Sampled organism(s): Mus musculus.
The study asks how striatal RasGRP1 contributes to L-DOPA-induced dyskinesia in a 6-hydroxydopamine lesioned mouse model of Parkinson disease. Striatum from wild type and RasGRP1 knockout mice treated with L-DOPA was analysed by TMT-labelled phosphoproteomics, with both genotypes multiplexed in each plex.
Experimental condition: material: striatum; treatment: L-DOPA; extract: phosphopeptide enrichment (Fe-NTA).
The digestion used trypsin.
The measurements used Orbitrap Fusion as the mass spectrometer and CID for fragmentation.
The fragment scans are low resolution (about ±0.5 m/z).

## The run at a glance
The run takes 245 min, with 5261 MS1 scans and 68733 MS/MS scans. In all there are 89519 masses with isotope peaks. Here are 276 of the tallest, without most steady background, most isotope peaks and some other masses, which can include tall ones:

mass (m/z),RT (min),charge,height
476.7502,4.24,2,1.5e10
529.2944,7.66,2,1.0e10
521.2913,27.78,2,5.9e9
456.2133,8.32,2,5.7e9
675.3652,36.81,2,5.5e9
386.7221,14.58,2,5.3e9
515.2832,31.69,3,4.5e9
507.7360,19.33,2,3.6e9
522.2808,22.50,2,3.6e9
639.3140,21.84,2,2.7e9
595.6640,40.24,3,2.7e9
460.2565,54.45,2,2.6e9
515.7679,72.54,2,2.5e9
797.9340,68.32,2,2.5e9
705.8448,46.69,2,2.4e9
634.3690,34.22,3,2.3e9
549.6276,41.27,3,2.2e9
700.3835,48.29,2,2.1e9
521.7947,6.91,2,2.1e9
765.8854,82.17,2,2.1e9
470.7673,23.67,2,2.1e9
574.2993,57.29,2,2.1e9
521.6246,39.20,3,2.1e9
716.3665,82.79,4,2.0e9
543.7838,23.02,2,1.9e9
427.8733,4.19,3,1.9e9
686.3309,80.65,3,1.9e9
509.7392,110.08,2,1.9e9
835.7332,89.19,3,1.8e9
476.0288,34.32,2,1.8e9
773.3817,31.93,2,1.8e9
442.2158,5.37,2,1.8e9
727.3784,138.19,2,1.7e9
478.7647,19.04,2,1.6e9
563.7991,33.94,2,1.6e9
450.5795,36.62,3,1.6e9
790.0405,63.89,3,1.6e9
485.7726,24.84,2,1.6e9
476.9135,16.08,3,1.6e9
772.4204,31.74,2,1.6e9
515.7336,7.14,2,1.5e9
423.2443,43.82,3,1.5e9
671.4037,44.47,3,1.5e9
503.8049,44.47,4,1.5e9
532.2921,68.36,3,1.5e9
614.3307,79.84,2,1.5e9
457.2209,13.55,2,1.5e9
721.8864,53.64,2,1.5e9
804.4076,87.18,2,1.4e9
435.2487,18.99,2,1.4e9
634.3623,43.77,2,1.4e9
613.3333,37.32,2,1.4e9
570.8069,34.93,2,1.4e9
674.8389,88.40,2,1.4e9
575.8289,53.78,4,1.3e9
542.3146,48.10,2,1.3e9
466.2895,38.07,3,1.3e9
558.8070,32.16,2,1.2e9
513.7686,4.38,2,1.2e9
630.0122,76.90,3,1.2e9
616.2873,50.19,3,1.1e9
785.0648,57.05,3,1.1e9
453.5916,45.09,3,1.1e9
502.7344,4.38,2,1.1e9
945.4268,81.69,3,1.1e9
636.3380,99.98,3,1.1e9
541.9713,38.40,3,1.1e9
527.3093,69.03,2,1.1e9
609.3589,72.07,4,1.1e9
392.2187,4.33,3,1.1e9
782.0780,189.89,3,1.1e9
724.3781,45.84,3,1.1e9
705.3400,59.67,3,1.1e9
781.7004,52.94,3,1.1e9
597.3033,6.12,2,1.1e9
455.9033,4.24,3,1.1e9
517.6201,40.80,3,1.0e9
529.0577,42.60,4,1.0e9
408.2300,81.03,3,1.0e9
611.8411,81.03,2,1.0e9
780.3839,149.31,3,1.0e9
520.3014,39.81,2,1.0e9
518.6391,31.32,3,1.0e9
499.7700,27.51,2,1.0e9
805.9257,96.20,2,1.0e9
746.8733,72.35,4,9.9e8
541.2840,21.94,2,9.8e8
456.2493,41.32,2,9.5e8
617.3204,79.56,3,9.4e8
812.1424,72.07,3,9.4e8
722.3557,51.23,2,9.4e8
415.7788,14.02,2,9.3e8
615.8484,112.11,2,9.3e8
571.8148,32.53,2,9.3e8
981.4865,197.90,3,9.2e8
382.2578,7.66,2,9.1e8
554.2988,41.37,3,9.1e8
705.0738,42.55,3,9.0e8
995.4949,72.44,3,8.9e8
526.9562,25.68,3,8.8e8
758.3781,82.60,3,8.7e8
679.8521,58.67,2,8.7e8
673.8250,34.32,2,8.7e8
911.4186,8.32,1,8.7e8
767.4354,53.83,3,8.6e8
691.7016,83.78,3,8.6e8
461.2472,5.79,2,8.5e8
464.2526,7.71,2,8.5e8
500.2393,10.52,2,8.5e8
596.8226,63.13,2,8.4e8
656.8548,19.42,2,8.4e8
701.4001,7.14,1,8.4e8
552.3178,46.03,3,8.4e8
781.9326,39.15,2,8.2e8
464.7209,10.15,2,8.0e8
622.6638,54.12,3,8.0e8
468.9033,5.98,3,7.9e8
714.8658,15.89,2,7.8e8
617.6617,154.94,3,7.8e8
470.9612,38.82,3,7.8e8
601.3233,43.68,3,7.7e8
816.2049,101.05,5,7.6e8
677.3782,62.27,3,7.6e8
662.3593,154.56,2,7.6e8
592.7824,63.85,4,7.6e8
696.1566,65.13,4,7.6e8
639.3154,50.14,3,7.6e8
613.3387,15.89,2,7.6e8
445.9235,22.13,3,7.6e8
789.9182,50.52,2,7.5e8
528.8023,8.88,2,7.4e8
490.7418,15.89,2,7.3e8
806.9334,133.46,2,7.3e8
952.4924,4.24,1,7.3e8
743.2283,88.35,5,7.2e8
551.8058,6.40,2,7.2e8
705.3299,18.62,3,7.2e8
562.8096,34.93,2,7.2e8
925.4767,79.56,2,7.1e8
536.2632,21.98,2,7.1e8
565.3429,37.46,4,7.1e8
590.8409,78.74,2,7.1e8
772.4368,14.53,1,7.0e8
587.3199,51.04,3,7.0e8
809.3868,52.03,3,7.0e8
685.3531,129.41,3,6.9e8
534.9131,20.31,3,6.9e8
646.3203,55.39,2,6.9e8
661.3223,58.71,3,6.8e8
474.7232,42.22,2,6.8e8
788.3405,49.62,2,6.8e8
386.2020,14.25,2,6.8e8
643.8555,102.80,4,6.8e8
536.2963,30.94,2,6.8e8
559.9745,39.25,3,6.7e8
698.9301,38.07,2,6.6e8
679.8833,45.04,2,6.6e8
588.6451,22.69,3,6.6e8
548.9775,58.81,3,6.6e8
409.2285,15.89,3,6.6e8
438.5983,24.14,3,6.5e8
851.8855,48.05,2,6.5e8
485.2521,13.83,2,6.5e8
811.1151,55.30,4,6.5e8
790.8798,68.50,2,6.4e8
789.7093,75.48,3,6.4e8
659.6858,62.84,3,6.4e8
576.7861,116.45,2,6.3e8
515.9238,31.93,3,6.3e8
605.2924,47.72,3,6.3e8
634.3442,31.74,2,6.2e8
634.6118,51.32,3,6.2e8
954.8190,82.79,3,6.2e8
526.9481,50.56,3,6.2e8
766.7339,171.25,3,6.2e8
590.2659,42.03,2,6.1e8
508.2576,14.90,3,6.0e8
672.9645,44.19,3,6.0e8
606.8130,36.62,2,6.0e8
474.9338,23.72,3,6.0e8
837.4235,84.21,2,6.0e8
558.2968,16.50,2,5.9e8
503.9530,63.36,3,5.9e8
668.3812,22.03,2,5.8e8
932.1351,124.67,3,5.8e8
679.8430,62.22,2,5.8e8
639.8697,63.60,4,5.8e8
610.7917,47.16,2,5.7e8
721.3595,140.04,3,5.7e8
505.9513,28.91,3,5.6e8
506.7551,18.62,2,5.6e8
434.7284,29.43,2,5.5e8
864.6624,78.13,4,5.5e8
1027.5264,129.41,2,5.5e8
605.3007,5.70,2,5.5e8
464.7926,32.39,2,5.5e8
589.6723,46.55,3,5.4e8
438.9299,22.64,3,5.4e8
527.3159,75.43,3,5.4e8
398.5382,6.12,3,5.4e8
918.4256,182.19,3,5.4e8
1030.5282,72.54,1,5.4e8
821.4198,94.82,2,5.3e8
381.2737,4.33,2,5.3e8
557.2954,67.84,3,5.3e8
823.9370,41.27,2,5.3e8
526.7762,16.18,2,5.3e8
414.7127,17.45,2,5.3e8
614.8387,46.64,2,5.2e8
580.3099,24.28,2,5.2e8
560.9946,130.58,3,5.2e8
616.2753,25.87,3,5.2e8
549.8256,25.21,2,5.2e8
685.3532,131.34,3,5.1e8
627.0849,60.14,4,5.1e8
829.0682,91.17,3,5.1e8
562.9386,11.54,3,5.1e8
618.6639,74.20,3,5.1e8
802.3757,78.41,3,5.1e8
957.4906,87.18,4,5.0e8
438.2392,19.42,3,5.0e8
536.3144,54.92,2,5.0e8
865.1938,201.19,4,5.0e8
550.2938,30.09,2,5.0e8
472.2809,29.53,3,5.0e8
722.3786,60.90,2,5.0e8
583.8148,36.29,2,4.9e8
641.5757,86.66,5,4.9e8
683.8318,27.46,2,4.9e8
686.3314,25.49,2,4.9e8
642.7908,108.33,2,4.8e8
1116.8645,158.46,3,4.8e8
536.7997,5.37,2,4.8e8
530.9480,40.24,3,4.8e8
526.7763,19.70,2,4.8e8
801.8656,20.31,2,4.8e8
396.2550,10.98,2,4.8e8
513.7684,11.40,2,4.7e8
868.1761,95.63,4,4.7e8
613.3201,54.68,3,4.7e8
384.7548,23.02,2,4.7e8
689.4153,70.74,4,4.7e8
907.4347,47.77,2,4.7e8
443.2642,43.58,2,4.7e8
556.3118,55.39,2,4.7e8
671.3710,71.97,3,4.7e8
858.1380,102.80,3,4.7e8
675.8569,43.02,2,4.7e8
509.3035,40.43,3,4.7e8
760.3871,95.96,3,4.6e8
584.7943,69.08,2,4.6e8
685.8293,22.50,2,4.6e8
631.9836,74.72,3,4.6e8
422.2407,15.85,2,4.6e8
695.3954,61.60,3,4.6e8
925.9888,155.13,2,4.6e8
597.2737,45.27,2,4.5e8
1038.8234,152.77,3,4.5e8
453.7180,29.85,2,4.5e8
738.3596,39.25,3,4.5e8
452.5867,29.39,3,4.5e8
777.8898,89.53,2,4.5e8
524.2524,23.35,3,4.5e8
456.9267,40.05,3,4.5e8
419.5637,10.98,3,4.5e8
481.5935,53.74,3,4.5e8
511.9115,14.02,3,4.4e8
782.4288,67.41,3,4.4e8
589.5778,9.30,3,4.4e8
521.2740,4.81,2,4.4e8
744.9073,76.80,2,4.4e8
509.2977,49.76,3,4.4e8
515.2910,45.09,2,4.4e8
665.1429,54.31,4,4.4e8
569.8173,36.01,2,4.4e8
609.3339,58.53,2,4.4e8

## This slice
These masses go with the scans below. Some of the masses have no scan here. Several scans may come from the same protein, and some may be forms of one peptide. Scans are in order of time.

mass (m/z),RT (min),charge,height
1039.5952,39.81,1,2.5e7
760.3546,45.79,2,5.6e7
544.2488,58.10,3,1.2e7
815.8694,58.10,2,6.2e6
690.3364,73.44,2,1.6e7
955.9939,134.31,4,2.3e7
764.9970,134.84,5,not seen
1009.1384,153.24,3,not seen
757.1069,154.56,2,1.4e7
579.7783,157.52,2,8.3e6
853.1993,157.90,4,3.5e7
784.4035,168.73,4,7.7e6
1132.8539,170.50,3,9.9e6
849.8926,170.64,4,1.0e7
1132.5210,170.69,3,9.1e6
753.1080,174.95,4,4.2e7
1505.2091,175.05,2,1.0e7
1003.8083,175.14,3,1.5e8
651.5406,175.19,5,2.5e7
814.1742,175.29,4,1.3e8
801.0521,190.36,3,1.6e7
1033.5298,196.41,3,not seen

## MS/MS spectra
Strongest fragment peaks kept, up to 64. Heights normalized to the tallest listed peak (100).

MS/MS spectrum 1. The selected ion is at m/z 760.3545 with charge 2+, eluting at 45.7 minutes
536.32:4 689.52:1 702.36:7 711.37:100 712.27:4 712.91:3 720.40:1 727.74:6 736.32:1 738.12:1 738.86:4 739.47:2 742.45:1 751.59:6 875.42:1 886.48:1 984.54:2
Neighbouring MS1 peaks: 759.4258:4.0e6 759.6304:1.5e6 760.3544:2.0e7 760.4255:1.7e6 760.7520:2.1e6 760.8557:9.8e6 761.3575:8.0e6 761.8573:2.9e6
Top hit: (tmt)-S(ph)FTHSDC(cam)K(tmt), 45%; else (tmt)-SFTHS(ph)DC(cam)K(tmt), 25%; else (tmt)-SFT(ph)HSDC(cam)K(tmt), 20%
Positional isomers that this scan does not fully resolve.
Source protein: Glutamate receptor ionotropic, NMDA 2B (Grin2b, Q01097)
Peak annotations (best match): 536.32: y2 | 711.37: parent-H3PO4 2+ | 751.59: parent-H2O 2+ | 886.48: b6-H3PO4 | 984.54: b6

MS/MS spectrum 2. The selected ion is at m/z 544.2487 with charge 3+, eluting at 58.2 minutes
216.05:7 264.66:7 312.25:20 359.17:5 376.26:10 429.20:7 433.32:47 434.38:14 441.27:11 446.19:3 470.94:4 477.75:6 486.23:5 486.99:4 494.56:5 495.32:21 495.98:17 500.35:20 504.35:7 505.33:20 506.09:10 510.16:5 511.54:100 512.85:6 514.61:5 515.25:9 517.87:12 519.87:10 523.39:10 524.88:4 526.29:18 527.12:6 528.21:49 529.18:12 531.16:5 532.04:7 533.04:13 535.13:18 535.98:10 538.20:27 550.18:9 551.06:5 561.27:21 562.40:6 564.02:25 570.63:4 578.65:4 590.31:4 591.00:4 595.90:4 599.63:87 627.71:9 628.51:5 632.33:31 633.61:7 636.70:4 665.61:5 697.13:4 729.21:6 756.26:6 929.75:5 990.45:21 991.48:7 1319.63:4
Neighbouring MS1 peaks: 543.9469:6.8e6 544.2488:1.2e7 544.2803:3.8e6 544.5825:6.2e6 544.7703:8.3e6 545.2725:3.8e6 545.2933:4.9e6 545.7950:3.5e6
Top hit: (tmt)-ESSVY(ph)DISEHR, 99%
Source protein: Glutamate receptor ionotropic, NMDA 2B (Grin2b, Q01097)
Peak annotations: 264.66: y4 2+ | 312.25: y2 | 359.17: b1 | 441.27: y3 | 446.19: b2 | 495.98: b6 2+ | 500.35: y7 2+ | 505.33: a3 | 510.16: y4-H2O | 515.25: b3-H2O | 528.21: y4 | 529.18: y4 isotope | 538.20: parent-H2O 3+ | 550.18: y8 2+ | 595.90: b8 2+ | 627.71: y10-H2O 2+ | 632.33: b4 | 636.70: y10 2+ | 756.26: y6 | 990.45: b6 | 991.48: b6 isotope | 1319.63: b9

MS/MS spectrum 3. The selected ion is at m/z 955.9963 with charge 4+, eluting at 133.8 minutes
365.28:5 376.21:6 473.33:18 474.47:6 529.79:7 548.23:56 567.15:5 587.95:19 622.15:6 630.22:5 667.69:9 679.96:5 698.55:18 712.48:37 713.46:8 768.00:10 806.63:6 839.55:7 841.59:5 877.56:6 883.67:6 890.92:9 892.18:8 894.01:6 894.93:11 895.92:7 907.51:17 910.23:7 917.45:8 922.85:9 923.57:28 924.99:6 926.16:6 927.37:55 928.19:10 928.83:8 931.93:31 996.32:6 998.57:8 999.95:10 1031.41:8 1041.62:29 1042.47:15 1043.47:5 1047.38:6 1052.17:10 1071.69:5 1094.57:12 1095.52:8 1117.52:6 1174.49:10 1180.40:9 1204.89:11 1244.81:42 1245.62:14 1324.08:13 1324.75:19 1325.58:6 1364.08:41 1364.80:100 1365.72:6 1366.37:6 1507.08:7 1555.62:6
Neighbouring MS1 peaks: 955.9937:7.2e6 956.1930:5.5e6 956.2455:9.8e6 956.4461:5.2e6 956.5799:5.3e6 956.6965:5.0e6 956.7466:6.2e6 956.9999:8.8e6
Top hit: (tmt)-LPEDDEPPARPPAPAGAS(ph)PLAEPAAPPSTPAAPK(tmt), 80%; else (tmt)-LPEDDEPPARPPAPAGASPLAEPAAPPST(ph)PAAPK(tmt), 5%
Positional isomers that this scan does not fully resolve.
Source protein: Reticulon-4 (Rtn4, Q99P72)
Peak annotations (best match): 376.21: y1 | 473.33: y2 | 474.47: y2 isotope | 548.23: y9 2+ | 667.69: y12 2+ | 712.48: y5 | 713.46: y5 isotope | 892.18: b15 2+ | 907.51: y17-H3PO4 2+ | 931.93: parent-H3PO4 4+ | 1094.57: y9 | 1180.40: b21 2+ | 1244.81: b22 2+ | 1364.08: b25 2+

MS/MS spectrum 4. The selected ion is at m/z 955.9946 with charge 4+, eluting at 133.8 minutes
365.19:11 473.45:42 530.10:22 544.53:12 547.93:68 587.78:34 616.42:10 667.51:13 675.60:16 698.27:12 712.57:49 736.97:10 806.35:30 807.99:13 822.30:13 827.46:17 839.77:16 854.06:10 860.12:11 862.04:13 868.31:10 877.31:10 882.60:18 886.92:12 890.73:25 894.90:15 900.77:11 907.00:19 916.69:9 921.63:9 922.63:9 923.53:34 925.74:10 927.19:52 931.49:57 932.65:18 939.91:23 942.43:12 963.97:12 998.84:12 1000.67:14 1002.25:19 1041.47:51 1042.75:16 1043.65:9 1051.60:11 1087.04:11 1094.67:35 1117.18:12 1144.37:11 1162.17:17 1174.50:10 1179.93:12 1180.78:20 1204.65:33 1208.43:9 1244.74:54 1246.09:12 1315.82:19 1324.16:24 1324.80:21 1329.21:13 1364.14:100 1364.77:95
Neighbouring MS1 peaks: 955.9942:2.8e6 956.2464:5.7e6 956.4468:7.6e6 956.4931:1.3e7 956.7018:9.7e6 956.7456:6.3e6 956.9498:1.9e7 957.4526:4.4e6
Top hit: (tmt)-LPEDDEPPARPPAPAGAS(ph)PLAEPAAPPSTPAAPK(tmt), 85%
Source protein: Reticulon-4 (Rtn4, Q99P72)
Peak annotations: 473.45: y2 | 544.53: y3 | 547.93: y9 2+ | 675.60: b10 2+ | 712.57: y5 | 807.99: b13 2+ | 882.60: y7-H2O | 900.77: y7 or y26 3+ | 931.49: parent-H3PO4 4+ | 1094.67: y9 | 1244.74: b22 2+ | 1364.14: b25 2+ or b26-H3PO4 2+

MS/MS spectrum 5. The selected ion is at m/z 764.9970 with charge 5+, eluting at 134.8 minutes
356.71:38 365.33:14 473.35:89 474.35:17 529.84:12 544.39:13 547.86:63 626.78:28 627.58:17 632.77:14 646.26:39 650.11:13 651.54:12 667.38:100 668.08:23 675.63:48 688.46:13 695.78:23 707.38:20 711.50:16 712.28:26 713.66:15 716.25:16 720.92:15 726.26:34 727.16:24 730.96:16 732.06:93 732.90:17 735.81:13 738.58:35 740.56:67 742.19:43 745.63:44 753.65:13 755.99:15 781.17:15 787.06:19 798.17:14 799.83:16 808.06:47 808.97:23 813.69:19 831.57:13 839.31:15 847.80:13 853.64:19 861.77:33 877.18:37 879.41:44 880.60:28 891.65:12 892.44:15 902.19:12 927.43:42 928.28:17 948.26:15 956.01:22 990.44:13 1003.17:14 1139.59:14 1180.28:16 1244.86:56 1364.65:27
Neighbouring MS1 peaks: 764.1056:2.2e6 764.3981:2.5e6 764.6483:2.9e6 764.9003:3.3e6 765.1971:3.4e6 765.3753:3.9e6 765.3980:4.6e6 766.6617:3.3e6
Same neutral mass as scan 4, in a different charge state. Shared peaks include that scan's b10 2+, b13 2+, b22 2+, y2, y3, y5 and y9 2+.
Top hit: (tmt)-LPEDDEPPARPPAPAGAS(ph)PLAEPAAPPSTPAAPK(tmt), 90%
Source protein: Reticulon-4 (Rtn4, Q99P72)
Peak annotations: 356.71: y5 2+ | 473.35: y2 | 474.35: y2 isotope | 544.39: y3 | 547.86: y9 2+ | 667.38: y12 2+ | 675.63: b10 2+ | 712.28: y5 | 732.06: y13 2+ | 745.63: parent-H3PO4 5+ | 808.06: b13 2+ | 813.69: y6 | 877.18: y25 3+ | 956.01: y17 2+ or b17 2+ | 990.44: b18-H3PO4 2+ | 1139.59: y22 2+ | 1180.28: b21 2+ | 1244.86: b22 2+ | 1364.65: b25 2+

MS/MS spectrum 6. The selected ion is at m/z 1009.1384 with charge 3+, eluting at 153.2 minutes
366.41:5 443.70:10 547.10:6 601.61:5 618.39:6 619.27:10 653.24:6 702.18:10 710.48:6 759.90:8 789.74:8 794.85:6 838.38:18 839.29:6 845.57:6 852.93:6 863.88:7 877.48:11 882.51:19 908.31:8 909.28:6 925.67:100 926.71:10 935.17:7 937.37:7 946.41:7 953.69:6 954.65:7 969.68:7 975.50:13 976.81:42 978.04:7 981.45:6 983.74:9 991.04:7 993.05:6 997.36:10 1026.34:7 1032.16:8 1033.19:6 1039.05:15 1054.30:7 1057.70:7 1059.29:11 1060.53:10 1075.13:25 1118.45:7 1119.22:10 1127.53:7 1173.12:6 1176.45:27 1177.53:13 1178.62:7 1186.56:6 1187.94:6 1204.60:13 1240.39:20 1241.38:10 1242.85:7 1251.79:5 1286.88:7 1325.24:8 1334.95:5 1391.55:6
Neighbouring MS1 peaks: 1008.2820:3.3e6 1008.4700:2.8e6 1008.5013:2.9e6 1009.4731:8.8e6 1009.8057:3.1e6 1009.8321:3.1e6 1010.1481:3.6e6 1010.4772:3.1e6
Top hit: (ac)-M(ox)EDIDQSSLVSSSADS(ph)PPRPPPAFK(tmt), 95%
Source protein: Reticulon-4 (Rtn4, Q99P72)
Peak annotations: 547.10: b4 | 702.18: y10 2+ | 789.74: y13-H3PO4 2+ | 838.38: y13 2+ | 877.48: b7 | 925.67: y15 2+ | 976.81: parent-H3PO4 3+ | 993.05: b18 2+ | 1026.34: y18-H3PO4 2+ | 1059.29: b9-H2O | 1075.13: y18 2+ | 1176.45: b10 | 1177.53: b10 isotope | 1240.39: y21 2+

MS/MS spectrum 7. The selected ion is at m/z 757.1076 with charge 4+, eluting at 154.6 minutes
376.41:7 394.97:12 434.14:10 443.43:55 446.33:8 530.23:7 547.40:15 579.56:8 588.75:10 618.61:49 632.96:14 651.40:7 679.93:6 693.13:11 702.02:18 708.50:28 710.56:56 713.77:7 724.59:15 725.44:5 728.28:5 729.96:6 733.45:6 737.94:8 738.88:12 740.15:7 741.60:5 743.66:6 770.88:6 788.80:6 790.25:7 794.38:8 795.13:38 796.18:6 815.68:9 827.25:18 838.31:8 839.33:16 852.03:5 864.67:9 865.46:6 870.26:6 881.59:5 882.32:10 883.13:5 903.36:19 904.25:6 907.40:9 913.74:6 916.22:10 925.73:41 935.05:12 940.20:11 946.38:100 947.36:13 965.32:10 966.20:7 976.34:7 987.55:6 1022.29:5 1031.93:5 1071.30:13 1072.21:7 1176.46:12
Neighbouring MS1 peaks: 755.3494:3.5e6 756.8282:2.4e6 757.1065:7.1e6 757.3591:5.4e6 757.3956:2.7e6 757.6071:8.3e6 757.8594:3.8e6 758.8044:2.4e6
The same neutral mass as scan 6, at another charge. The peaks in common include scan 6's b4, b10, y10 2+, y13 2+ and y15 2+.
Top hit: (ac)-M(ox)EDIDQSSLVSSSADS(ph)PPRPPPAFK(tmt), 98%
Source protein: Reticulon-4 (Rtn4, Q99P72)
Peak annotations: 376.41: y1 | 394.97: y5 2+ | 434.14: b3 | 443.43: y6 2+ | 547.40: b4 | 618.61: y9 2+ | 702.02: y10 2+ | 710.56: b13-H2O 2+ or y11-H3PO4 2+ | 790.25: b6 | 795.13: y12 2+ | 827.25: y21 3+ | 838.31: y13 2+ | 882.32: y14 2+ | 903.36: y23 3+ | 925.73: y15 2+ | 946.38: y24 3+ or b8-H2O | 1071.30: b19 2+ | 1176.46: b10

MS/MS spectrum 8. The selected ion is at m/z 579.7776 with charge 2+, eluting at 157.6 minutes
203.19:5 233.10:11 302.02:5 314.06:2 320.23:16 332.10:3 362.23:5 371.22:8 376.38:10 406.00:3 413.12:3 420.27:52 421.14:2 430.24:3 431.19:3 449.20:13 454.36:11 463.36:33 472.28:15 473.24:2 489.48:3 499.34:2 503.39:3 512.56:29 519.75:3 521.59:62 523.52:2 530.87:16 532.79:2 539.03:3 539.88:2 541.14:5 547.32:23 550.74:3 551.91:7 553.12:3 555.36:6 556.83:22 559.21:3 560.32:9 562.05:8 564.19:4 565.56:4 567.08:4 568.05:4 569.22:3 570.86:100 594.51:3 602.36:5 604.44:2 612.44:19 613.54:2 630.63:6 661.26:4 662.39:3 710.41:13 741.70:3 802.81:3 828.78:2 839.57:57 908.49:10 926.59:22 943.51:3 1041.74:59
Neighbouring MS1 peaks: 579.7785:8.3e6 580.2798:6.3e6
Top hit: (tmt)-LSS(ph)IESDV, 85%; else (tmt)-LS(ph)SIESDV, 15%
Positional isomers that this scan does not fully resolve.
Source protein: Glutamate receptor ionotropic, NMDA 2B (Grin2b, Q01097)
Peak annotations (best match): 233.10: y2 | 320.23: y3 | 430.24: b2 | 431.19: y4-H2O | 449.20: y4 | 499.34: b3-H3PO4 | 530.87: parent-H3PO4 2+ | 570.86: parent-H2O 2+ | 612.44: b4-H3PO4 | 613.54: b4-H3PO4 isotope | 710.41: b4 | 839.57: b5 | 908.49: b6-H2O | 926.59: b6 | 943.51: b7-H3PO4 | 1041.74: b7

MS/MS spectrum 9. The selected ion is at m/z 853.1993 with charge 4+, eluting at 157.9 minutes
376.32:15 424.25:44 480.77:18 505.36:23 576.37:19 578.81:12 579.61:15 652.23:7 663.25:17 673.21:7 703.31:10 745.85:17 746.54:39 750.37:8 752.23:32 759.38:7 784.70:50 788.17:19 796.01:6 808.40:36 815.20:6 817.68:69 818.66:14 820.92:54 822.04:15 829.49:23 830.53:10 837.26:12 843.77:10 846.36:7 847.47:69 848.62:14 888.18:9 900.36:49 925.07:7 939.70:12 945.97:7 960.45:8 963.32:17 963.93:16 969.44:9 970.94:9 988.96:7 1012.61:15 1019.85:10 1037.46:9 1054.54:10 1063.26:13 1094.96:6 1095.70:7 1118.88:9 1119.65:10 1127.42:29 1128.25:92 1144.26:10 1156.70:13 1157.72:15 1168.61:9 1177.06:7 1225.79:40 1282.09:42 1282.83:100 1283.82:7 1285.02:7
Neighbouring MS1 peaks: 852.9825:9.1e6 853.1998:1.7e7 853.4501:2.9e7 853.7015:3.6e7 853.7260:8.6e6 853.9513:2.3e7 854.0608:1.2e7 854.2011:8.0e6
Top hit: (tmt)-RRGSGSVDETLFALPAAS(ph)EPVIPSSAEK(tmt), 40%; else (tmt)-RRGSGSVDET(ph)LFALPAASEPVIPSSAEK(tmt), 30%; else (tmt)-RRGSGS(ph)VDETLFALPAASEPVIPSSAEK(tmt), 20%; else (tmt)-RRGS(ph)GSVDETLFALPAASEPVIPSSAEK(tmt), 5%
Positional isomers that this scan does not fully resolve.
Source protein: Reticulon-4 (Rtn4, Q99P72)
Peak annotations (best match): 376.32: y1 | 424.25: y6 2+ | 480.77: y7 2+ | 505.36: y2 | 576.37: y3 | 663.25: y4 | 750.37: y5 | 752.23: b19 3+ | 784.70: b20 3+ | 817.68: b21 3+ | 829.49: y6-H2O | 846.36: y14 2+ | 847.47: y6 | 848.62: y6 isotope | 960.45: y7 | 963.32: y17-H3PO4 2+ or b26-H2O 3+ | 969.44: b26 3+ | 1019.85: y18-H3PO4 2+ | 1063.26: b18 2+ | 1127.42: b20-H3PO4 2+ or b19 2+ | 1156.70: y9 | 1177.06: b21-H3PO4 2+ | 1225.79: b21 2+ | 1282.09: b22 2+ or b23-H3PO4 2+

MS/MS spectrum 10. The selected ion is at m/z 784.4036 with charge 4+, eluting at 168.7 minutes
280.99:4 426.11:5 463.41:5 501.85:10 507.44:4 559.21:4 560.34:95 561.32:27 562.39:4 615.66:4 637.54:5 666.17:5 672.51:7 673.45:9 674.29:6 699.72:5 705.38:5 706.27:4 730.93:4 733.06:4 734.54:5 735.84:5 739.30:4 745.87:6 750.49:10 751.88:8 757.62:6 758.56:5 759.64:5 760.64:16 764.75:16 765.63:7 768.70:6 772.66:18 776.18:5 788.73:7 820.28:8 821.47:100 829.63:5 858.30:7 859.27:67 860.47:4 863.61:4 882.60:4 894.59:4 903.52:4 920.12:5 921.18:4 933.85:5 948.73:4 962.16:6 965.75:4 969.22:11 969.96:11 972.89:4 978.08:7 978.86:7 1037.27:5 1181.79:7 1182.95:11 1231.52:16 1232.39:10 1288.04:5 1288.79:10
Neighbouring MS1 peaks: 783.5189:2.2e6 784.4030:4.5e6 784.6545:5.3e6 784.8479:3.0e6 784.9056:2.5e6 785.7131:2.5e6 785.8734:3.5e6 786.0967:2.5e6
Top hit: (tmt)-QPS(ph)WERS(ph)PAASAPSLPPAAAVLPSK(tmt) selected as M+1, 25%; else (tmt)-QPSWERS(ph)PAAS(ph)APSLPPAAAVLPSK(tmt) selected as M+1, 20%; else (tmt)-QPSWERSPAAS(ph)APS(ph)LPPAAAVLPSK(tmt) selected as M+1, 10%; else (tmt)-QPSWERS(ph)PAASAPS(ph)LPPAAAVLPSK(tmt) selected as M+1, 10%
Positional isomers that this scan does not fully resolve.
Source protein: Reticulon-4 (Rtn4, Q99P72), if the peptide is right
Peak annotations (best match): 463.41: y2 | 560.34: y3 | 561.32: y3 isotope | 673.45: y4 | 750.49: b10 2+ | 772.66: y5 | 820.28: b12-H2O 2+ | 969.22: b15-H2O 2+ | 1231.52: b21 2+

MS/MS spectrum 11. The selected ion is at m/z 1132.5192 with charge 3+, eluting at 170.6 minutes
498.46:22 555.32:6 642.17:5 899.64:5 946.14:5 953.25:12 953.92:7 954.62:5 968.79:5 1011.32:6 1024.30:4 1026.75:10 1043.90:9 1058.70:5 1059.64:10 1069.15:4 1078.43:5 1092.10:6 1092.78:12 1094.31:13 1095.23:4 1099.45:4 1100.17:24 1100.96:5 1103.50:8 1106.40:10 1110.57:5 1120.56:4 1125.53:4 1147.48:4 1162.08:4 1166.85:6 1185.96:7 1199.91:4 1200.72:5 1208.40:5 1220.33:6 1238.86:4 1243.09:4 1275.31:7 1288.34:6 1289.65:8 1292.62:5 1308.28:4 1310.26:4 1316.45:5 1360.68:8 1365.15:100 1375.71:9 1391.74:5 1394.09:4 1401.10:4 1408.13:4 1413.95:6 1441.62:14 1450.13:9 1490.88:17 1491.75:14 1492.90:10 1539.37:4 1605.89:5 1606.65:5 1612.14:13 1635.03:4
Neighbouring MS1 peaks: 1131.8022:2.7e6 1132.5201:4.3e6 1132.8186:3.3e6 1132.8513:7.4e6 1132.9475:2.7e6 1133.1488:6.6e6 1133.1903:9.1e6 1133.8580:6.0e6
Top hit: (tmt)-WALSTEDANASDPSAEGTAS(ph)PESDAQPLIR, 65%; else (tmt)-WALSTEDANASDPS(ph)AEGTASPESDAQPLIR, 15%
Positional isomers that this scan does not fully resolve.
Source protein: Cytospin-B (Specc1, Q5SXY1)
Peak annotations (best match): 498.46: y4 | 953.25: y18 2+ | 1100.17: parent-H3PO4 3+ | 1103.50: b8 | 1125.53: y10 | 1375.71: b11 | 1490.88: y29 2+ or b12

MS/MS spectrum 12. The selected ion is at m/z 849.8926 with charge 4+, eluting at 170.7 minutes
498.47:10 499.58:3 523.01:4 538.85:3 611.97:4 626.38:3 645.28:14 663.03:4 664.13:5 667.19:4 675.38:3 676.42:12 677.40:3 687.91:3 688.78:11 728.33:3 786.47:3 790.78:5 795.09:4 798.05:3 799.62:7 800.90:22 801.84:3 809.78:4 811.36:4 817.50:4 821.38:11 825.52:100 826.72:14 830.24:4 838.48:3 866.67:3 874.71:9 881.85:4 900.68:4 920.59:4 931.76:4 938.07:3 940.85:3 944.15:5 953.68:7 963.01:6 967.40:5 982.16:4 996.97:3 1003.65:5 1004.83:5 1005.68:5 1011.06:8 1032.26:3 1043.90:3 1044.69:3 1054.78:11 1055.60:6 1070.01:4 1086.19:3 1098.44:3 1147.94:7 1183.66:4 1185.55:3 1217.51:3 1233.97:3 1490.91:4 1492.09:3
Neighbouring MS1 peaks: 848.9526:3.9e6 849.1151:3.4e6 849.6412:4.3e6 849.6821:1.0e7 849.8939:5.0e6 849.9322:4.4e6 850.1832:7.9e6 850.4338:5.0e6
Top hit: (tmt)-WALSTEDANASDPSAEGTAS(ph)PESDAQPLIR selected as M+1, 35%; else (tmt)-WALSTEDANASDPSAEGTASPES(ph)DAQPLIR selected as M+1, 20%
Positional isomers that this scan does not fully resolve.
Source protein: Cytospin-B (Specc1, Q5SXY1), if the peptide is right
Peak annotations (best match): 498.47: y4 | 499.58: y4 isotope | 626.38: y5 | 645.28: b10 2+ | 688.78: b11 2+ | 825.52: parent-H3PO4 4+ | 938.07: b16 2+ | 1011.06: y19 2+ | 1054.78: y20 2+ | 1217.51: b9

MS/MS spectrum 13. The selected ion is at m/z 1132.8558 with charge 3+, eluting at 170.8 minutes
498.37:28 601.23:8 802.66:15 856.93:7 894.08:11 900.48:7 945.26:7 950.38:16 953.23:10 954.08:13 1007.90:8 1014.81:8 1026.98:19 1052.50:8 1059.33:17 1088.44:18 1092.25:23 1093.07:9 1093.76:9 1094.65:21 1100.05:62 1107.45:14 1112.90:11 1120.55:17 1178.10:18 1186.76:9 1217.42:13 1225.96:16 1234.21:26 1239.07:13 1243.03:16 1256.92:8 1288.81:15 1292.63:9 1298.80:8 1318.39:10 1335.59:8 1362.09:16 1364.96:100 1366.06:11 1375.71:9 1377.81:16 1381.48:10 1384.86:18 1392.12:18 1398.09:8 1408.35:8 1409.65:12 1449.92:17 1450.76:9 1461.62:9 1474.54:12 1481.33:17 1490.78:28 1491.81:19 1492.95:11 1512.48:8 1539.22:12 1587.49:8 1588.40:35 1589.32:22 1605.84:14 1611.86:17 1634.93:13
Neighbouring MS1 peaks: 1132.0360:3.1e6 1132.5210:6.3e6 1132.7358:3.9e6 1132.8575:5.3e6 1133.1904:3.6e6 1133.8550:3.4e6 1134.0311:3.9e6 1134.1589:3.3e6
Top hit: (tmt)-WALSTEDANASDPSAEGTASPES(ph)DAQPLIR selected as M+1, 50%; else (tmt)-WALSTEDANASDPSAEGTAS(ph)PESDAQPLIR selected as M+1, 35%
Positional isomers that this scan does not fully resolve.
Source protein: Cytospin-B (Specc1, Q5SXY1)
Peak annotations (best match): 498.37: y4 | 900.48: b6-NH3 | 1007.90: b18-H2O 2+ | 1052.50: b19 2+ | 1100.05: parent-H3PO4 3+ | 1107.45: y10-H3PO4 | 1217.42: b9 | 1288.81: b10 | 1292.63: y11 | 1375.71: b11 | 1449.92: b26 2+ | 1490.78: b12 or y29 2+

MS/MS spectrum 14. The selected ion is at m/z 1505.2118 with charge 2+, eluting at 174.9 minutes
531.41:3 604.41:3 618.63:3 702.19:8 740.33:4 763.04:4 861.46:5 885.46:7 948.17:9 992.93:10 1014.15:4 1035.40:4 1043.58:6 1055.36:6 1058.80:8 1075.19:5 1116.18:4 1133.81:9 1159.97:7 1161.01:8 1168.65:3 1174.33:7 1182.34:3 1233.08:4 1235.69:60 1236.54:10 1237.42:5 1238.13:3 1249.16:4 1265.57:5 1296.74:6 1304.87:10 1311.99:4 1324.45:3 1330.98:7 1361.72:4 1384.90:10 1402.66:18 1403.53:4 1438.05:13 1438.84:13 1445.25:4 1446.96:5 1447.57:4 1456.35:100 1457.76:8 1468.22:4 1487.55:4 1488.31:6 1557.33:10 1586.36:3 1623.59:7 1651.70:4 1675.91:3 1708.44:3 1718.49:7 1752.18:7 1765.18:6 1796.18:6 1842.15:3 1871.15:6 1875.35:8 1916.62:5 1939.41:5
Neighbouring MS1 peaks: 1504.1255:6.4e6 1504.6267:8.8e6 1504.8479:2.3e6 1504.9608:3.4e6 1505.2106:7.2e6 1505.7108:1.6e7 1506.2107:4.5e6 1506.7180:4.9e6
Top hit: (ac)-MEDIDQSSLVSSSADS(ph)PPRPPPAFK(tmt), 98%
Source protein: Reticulon-4 (Rtn4, Q99P72)
Peak annotations: 885.46: y6 | 948.17: b8 | 1075.19: y18 2+ | 1133.81: y20-H3PO4 2+ | 1235.69: y9 | 1236.54: y9 isotope | 1296.74: y22 2+ | 1304.87: y10-H3PO4 or y23-H3PO4 2+ | 1402.66: y10 | 1456.35: parent-H3PO4 2+ | 1675.91: y13

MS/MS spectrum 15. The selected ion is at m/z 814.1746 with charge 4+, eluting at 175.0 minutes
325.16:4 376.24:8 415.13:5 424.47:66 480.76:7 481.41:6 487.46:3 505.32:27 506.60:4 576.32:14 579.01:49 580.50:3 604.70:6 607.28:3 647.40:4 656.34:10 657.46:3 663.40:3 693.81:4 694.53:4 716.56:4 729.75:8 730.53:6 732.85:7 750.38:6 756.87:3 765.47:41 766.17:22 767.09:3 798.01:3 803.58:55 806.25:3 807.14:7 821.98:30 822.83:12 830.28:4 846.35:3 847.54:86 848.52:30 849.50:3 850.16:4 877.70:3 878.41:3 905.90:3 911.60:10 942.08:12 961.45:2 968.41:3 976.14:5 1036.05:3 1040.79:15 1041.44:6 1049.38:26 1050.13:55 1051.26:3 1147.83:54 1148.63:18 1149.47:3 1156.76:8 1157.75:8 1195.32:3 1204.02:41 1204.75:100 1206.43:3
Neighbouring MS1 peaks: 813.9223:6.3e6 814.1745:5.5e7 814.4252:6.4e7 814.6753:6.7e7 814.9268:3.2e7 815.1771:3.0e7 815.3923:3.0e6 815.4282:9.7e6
Top hit: (tmt)-RGSGS(ph)VDETLFALPAASEPVIPSSAEK(tmt), 40%; else (tmt)-RGSGSVDET(ph)LFALPAASEPVIPSSAEK(tmt), 35%; else (tmt)-RGS(ph)GSVDETLFALPAASEPVIPSSAEK(tmt), 20%
Positional isomers that this scan does not fully resolve.
Source protein: Reticulon-4 (Rtn4, Q99P72)
Peak annotations (best match): 376.24: y1 | 424.47: y6 2+ | 480.76: y7 2+ | 505.32: y2 | 576.32: y3 | 579.01: y9 2+ | 607.28: b10-H3PO4 2+ | 656.34: b5-H3PO4 or b10 2+ | 663.40: y4 | 716.56: b12-H3PO4 2+ | 729.75: b11 2+ | 750.38: y5 | 765.47: b12 2+ | 847.54: y6 | 848.52: y6 isotope | 905.90: b15 2+ | 968.41: b7 | 1040.79: b18-H2O 2+ | 1049.38: b18 2+ or b19-H3PO4 2+ | 1147.83: b20 2+ | 1156.76: y9 | 1204.02: b21 2+

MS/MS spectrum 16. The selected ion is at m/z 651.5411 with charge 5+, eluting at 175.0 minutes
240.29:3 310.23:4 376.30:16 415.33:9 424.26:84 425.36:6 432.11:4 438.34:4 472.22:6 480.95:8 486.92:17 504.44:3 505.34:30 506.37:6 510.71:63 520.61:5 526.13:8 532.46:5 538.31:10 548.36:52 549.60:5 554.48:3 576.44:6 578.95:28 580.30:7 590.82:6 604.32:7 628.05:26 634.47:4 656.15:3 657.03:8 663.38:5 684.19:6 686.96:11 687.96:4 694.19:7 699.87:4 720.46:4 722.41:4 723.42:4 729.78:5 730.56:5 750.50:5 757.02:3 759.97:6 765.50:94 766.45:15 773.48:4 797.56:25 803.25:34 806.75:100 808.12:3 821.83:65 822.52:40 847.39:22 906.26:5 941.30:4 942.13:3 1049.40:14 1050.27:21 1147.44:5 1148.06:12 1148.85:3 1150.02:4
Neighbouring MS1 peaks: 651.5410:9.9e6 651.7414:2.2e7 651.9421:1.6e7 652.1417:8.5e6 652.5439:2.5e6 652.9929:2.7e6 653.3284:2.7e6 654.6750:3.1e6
Top hit: (tmt)-RGSGSVDET(ph)LFALPAASEPVIPSSAEK(tmt), 75%; else (tmt)-RGSGS(ph)VDETLFALPAASEPVIPSSAEK(tmt), 15%; else (tmt)-RGS(ph)GSVDETLFALPAASEPVIPSSAEK(tmt), 5%
Positional isomers that this scan does not fully resolve.
Source protein: Reticulon-4 (Rtn4, Q99P72)
Peak annotations (best match): 376.30: y1 | 415.33: a2 | 424.26: y6 2+ | 505.34: y2 | 506.37: y2 isotope | 576.44: y3 | 578.95: y9 2+ | 663.38: y4 | 686.96: y11 2+ | 750.50: y5 | 765.50: b12 2+ | 773.48: b6 | 797.56: y14-H2O 2+ | 806.75: y14 2+ | 821.83: b13 2+ or b14-H3PO4 2+ | 847.39: y6 | 906.26: b15 2+ | 1049.40: b19-H3PO4 2+ or b18 2+ | 1148.06: b20 2+

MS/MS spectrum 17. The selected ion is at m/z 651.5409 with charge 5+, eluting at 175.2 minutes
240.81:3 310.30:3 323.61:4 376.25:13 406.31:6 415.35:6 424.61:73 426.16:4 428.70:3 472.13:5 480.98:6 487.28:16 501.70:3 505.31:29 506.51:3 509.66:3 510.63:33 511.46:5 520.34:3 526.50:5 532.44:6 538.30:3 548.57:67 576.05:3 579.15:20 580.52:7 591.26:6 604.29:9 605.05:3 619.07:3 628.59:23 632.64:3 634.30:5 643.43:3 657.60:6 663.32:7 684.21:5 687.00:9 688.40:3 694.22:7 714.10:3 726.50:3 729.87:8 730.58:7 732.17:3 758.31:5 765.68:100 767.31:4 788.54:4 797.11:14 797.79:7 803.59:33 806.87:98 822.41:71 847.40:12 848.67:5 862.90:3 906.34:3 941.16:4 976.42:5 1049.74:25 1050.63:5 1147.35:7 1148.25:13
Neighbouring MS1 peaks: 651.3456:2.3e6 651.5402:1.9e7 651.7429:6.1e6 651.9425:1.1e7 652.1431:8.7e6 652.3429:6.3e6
Top hit: (tmt)-RGSGSVDET(ph)LFALPAASEPVIPSSAEK(tmt), 65%; else (tmt)-RGSGS(ph)VDETLFALPAASEPVIPSSAEK(tmt), 15%; else (tmt)-RGSGSVDETLFALPAAS(ph)EPVIPSSAEK(tmt), 10%; else (tmt)-RGS(ph)GSVDETLFALPAASEPVIPSSAEK(tmt), 5%
Positional isomers that this scan does not fully resolve.
Source protein: Reticulon-4 (Rtn4, Q99P72)
Peak annotations (best match): 376.25: y1 | 424.61: y6 2+ | 487.28: y2-H2O | 505.31: y2 | 579.15: y9 2+ | 663.32: y4 | 687.00: y11 2+ | 729.87: b11 2+ | 765.68: b12 2+ | 806.87: y14 2+ | 847.40: y6 | 862.90: y15 2+ | 1049.74: b18 2+

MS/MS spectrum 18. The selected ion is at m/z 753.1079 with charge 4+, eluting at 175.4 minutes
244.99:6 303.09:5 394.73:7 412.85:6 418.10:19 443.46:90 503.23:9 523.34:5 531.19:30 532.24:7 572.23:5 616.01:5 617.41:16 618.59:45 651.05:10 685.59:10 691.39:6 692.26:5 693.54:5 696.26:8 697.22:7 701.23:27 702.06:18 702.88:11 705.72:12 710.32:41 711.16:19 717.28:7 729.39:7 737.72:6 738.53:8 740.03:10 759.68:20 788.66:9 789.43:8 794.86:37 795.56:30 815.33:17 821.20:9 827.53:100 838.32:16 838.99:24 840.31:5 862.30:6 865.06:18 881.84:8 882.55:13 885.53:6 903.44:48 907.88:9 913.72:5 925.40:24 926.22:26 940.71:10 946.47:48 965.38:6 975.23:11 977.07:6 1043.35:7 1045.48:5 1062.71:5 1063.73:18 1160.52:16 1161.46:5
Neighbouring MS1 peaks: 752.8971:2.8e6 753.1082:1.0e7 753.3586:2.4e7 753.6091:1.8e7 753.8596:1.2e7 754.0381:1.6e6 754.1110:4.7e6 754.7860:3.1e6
Against scan 6, the neutral mass is about 15.99 Da lighter. The peaks in common include that scan's y13 2+ and y15 2+. Moved by the same mass: that scan's b4 to 531.19, b10 to 1160.52.
Top hit: (ac)-MEDIDQSSLVSSSADS(ph)PPRPPPAFK(tmt), 99%
Source protein: Reticulon-4 (Rtn4, Q99P72)
Peak annotations: 303.09: b2 | 394.73: y5 2+ | 418.10: b3 | 443.46: y6 2+ | 503.23: a4 | 523.34: y2 | 531.19: b4 | 532.24: b4 isotope | 617.41: y15 3+ | 618.59: y9 2+ | 691.39: y4 | 710.32: y11-H3PO4 2+ | 759.68: y11 2+ | 788.66: y5 | 794.86: y12 2+ | 827.53: y21 3+ | 838.32: y13 2+ | 865.06: y22 3+ | 881.84: y14 2+ | 885.53: y6 | 903.44: y23 3+ | 925.40: y15 2+ | 946.47: y24 3+ | 975.23: y16 2+ | 1043.35: b9-H2O | 1062.71: b20-H3PO4 2+ | 1160.52: b10 | 1161.46: b10 isotope

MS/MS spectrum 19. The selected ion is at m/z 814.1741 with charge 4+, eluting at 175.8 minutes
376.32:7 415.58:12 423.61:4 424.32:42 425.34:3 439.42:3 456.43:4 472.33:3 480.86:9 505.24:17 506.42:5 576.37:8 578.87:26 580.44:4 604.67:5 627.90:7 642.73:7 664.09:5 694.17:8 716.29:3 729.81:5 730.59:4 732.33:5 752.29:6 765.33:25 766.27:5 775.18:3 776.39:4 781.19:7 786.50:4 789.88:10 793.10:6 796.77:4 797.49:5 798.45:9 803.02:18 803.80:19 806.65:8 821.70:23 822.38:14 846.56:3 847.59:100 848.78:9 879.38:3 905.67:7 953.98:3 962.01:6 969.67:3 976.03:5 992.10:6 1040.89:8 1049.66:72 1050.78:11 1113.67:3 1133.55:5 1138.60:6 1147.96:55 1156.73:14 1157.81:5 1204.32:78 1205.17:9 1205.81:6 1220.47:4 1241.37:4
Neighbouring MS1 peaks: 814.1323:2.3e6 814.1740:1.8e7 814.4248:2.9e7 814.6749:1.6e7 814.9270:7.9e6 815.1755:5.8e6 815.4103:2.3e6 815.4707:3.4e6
Top hit: (tmt)-RGSGSVDET(ph)LFALPAASEPVIPSSAEK(tmt), 60%; else (tmt)-RGSGS(ph)VDETLFALPAASEPVIPSSAEK(tmt), 20%; else (tmt)-RGS(ph)GSVDETLFALPAASEPVIPSSAEK(tmt), 10%
Positional isomers that this scan does not fully resolve.
Source protein: Reticulon-4 (Rtn4, Q99P72)
Peak annotations (best match): 376.32: y1 | 424.32: y6 2+ | 480.86: y7 2+ | 505.24: y2 | 506.42: y2 isotope | 576.37: y3 | 578.87: y9 2+ | 765.33: b12 2+ | 789.88: parent-H3PO4 4+ | 806.65: y14 2+ | 822.38: b13 2+ | 847.59: y6 | 848.78: y6 isotope | 1049.66: b18 2+ | 1147.96: b20 2+ | 1156.73: y9 | 1157.81: y9 isotope | 1204.32: b21 2+

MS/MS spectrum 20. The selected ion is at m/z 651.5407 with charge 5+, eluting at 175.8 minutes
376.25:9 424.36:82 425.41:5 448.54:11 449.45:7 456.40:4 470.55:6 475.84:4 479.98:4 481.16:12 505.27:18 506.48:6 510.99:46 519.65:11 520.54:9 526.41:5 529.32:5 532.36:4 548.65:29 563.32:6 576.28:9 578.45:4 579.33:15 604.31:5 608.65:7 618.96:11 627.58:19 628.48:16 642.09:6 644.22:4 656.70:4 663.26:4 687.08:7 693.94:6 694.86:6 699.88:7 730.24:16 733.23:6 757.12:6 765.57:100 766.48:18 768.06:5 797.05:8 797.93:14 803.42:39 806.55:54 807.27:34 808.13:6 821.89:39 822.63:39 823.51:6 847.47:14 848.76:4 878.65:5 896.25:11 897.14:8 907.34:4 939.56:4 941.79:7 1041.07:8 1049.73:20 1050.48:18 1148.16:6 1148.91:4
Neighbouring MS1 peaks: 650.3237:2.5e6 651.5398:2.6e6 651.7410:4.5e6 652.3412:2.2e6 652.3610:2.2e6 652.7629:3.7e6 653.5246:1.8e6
Top hit: (tmt)-RGSGSVDET(ph)LFALPAASEPVIPSSAEK(tmt), 60%; else (tmt)-RGSGS(ph)VDETLFALPAASEPVIPSSAEK(tmt), 20%; else (tmt)-RGS(ph)GSVDETLFALPAASEPVIPSSAEK(tmt), 10%
Positional isomers that this scan does not fully resolve.
Source protein: Reticulon-4 (Rtn4, Q99P72)
Peak annotations (best match): 376.25: y1 | 424.36: y6 2+ | 505.27: y2 | 576.28: y3 | 663.26: y4 | 730.24: b11 2+ | 765.57: b12 2+ | 806.55: y14 2+ | 821.89: b13 2+ | 847.47: y6 | 1049.73: b18 2+

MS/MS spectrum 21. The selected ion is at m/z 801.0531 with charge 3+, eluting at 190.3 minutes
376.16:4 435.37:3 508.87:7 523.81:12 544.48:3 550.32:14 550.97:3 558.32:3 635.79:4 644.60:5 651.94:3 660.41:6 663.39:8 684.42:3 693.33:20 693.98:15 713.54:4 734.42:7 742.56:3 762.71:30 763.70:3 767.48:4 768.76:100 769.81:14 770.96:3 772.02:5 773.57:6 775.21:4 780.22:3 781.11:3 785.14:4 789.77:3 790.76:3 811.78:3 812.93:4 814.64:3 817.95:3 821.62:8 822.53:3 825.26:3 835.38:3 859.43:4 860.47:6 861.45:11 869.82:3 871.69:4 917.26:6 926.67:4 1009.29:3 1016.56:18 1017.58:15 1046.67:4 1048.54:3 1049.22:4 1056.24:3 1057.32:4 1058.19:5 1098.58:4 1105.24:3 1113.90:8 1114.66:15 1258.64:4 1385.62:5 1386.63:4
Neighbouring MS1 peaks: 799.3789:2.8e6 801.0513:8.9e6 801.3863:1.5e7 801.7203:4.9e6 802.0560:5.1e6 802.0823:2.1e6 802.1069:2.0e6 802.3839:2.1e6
Top hit: (tmt)-NMANLSGVN(deam)GS(ph)PQSALDFIR, 90%
Source protein: Glutamate receptor ionotropic, NMDA 2B (Grin2b, Q01097)
Peak annotations: 435.37: y3 | 523.81: y9 2+ | 550.32: y4 | 558.32: y10-H3PO4 2+ | 635.79: y11 2+ | 660.41: b4 | 663.39: y5 | 693.33: y12 2+ | 734.42: y6 | 762.71: y14-H2O 2+ or y14-NH3 2+ | 768.76: parent-H3PO4 3+ | 773.57: b5 | 821.62: y7 | 860.47: b6 | 1016.56: b8 | 1046.67: y9 | 1113.90: b19 2+ | 1385.62: y12

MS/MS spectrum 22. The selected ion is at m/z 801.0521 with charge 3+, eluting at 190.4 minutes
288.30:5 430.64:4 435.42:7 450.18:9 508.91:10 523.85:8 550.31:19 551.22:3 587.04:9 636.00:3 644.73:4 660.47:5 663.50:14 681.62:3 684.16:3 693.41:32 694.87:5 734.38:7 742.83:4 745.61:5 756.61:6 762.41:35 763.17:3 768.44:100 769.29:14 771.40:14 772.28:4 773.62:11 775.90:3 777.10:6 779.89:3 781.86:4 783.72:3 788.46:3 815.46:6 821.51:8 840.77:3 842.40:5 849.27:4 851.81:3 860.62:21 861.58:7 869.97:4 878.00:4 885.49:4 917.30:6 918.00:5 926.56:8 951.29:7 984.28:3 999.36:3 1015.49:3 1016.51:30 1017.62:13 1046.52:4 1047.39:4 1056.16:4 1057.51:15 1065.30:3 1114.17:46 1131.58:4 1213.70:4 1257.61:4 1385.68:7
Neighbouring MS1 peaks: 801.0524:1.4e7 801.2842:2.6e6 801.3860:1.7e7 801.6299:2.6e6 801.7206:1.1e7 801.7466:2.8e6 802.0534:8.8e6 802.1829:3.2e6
The same precursor as scan 21 and at about the same time. Recurring here: that scan's y4, y5, y7, y9, y9 2+, y11 2+, y12 and y12 2+.
Top hit: (tmt)-NMANLSGVN(deam)GS(ph)PQSALDFIR, 90%
Source protein: Glutamate receptor ionotropic, NMDA 2B (Grin2b, Q01097)
Peak annotations: 288.30: y2 | 435.42: y3 | 508.91: b8 2+ | 523.85: y9 2+ | 550.31: y4 | 551.22: y4 isotope | 587.04: y11-H3PO4 2+ | 636.00: y11 2+ | 660.47: b4 | 663.50: y5 | 693.41: y12 2+ | 742.83: y13 2+ | 762.41: y14-H2O 2+ | 768.44: parent-H3PO4 3+ | 771.40: y14 2+ | 773.62: b5 | 821.51: y7 | 842.40: b6-H2O | 860.62: b6 | 861.58: b6 isotope | 869.97: b15 2+ | 926.56: b16 2+ | 1016.51: b8 | 1017.62: b8 isotope | 1046.52: y9 | 1057.51: b18 2+ | 1065.30: b19-H3PO4 2+ | 1114.17: b19 2+ | 1131.58: b9 | 1213.70: y10 | 1257.61: b11-H3PO4 | 1385.68: y12

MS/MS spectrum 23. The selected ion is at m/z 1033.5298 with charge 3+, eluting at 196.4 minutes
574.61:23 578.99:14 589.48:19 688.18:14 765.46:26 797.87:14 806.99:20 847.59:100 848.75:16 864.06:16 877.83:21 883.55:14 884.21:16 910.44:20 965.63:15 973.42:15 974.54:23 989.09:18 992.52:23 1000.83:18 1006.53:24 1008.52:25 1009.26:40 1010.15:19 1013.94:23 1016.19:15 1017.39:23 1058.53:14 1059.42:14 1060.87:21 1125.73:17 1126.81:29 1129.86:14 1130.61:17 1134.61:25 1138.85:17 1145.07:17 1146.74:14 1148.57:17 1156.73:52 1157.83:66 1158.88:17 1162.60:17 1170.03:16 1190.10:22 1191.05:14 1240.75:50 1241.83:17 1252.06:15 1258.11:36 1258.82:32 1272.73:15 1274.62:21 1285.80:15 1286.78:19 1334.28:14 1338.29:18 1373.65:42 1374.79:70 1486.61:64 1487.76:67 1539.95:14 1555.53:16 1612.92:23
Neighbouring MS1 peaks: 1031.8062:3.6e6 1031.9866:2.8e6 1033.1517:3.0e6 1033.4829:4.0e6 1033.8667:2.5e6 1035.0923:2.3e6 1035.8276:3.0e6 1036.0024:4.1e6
Top hit: (tmt)-GSGS(ph)VDETLFALPAASEPVIPSSAEK(tmt) selected as M+1, 20%; else (tmt)-GS(ph)GSVDETLFALPAASEPVIPSSAEK(tmt) selected as M+1, 20%; else (tmt)-GSGSVDET(ph)LFALPAASEPVIPSSAEK(tmt) selected as M+1, 15%
Positional isomers that this scan does not fully resolve.
Source protein: Reticulon-4 (Rtn4, Q99P72), if the peptide is right
Peak annotations (best match): 847.59: y6 | 848.75: y6 isotope | 1000.83: parent-H3PO4 3+ | 1125.73: b21-H3PO4 2+ | 1156.73: y9 | 1274.62: a10 | 1285.80: y10 | 1334.28: y23 2+ | 1373.65: b11 | 1486.61: b12 | 1487.76: b12 isotope

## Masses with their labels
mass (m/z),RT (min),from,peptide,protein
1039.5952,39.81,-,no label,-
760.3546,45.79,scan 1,(tmt)-S(ph)FTHSDC(cam)K(tmt) (site uncertain),Grin2b
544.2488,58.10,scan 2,(tmt)-ESSVY(ph)DISEHR,Grin2b
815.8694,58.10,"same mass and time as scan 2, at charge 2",(tmt)-ESSVY(ph)DISEHR,Grin2b
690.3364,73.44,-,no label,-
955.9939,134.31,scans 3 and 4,(tmt)-LPEDDEPPARPPAPAGAS(ph)PLAEPAAPPSTPAAPK(tmt),Rtn4
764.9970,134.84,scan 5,(tmt)-LPEDDEPPARPPAPAGAS(ph)PLAEPAAPPSTPAAPK(tmt),Rtn4
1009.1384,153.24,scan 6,(ac)-M(ox)EDIDQSSLVSSSADS(ph)PPRPPPAFK(tmt),Rtn4
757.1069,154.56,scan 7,(ac)-M(ox)EDIDQSSLVSSSADS(ph)PPRPPPAFK(tmt),Rtn4
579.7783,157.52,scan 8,(tmt)-LSS(ph)IESDV (site uncertain),Grin2b
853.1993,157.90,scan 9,(tmt)-RRGSGSVDETLFALPAAS(ph)EPVIPSSAEK(tmt) (site uncertain),Rtn4
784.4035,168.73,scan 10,(tmt)-QPS(ph)WERS(ph)PAASAPSLPPAAAVLPSK(tmt) selected as M+1 (only a guess),"Rtn4, if the peptide is right"
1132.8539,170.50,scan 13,(tmt)-WALSTEDANASDPSAEGTASPES(ph)DAQPLIR selected as M+1 (site uncertain),Specc1
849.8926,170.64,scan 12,(tmt)-WALSTEDANASDPSAEGTAS(ph)PESDAQPLIR selected as M+1 (only a guess),"Specc1, if the peptide is right"
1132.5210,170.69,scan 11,(tmt)-WALSTEDANASDPSAEGTAS(ph)PESDAQPLIR (site uncertain),Specc1
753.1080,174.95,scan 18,(ac)-MEDIDQSSLVSSSADS(ph)PPRPPPAFK(tmt),Rtn4
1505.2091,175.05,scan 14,(ac)-MEDIDQSSLVSSSADS(ph)PPRPPPAFK(tmt),Rtn4
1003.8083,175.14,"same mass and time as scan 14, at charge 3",(ac)-MEDIDQSSLVSSSADS(ph)PPRPPPAFK(tmt),Rtn4
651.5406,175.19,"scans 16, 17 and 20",(tmt)-RGSGSVDET(ph)LFALPAASEPVIPSSAEK(tmt) (site uncertain),Rtn4
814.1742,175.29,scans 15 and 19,(tmt)-RGSGSVDET(ph)LFALPAASEPVIPSSAEK(tmt) (site uncertain),Rtn4
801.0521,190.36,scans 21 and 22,(tmt)-NMANLSGVN(deam)GS(ph)PQSALDFIR,Grin2b
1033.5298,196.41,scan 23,(tmt)-GSGS(ph)VDETLFALPAASEPVIPSSAEK(tmt) selected as M+1 (only a guess),"Rtn4, if the peptide is right"

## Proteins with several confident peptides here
- Scans 1, 2, 8, 21 and 22: 4 peptides of Glutamate receptor ionotropic, NMDA 2B (Grin2b, Q01097). These scans cover residues 907-926, 928-938, 940-947 and 1475-1482 of its 1482 residues.
- Scans 3, 4, 5, 6, 7, 9, 14, 15, 16, 17, 18, 19 and 20: 4 peptides of Reticulon-4 (Rtn4, Q99P72). These scans cover residues 1-25 and 128-189 of its 1162 residues. Scans 10 and 23 may belong here too.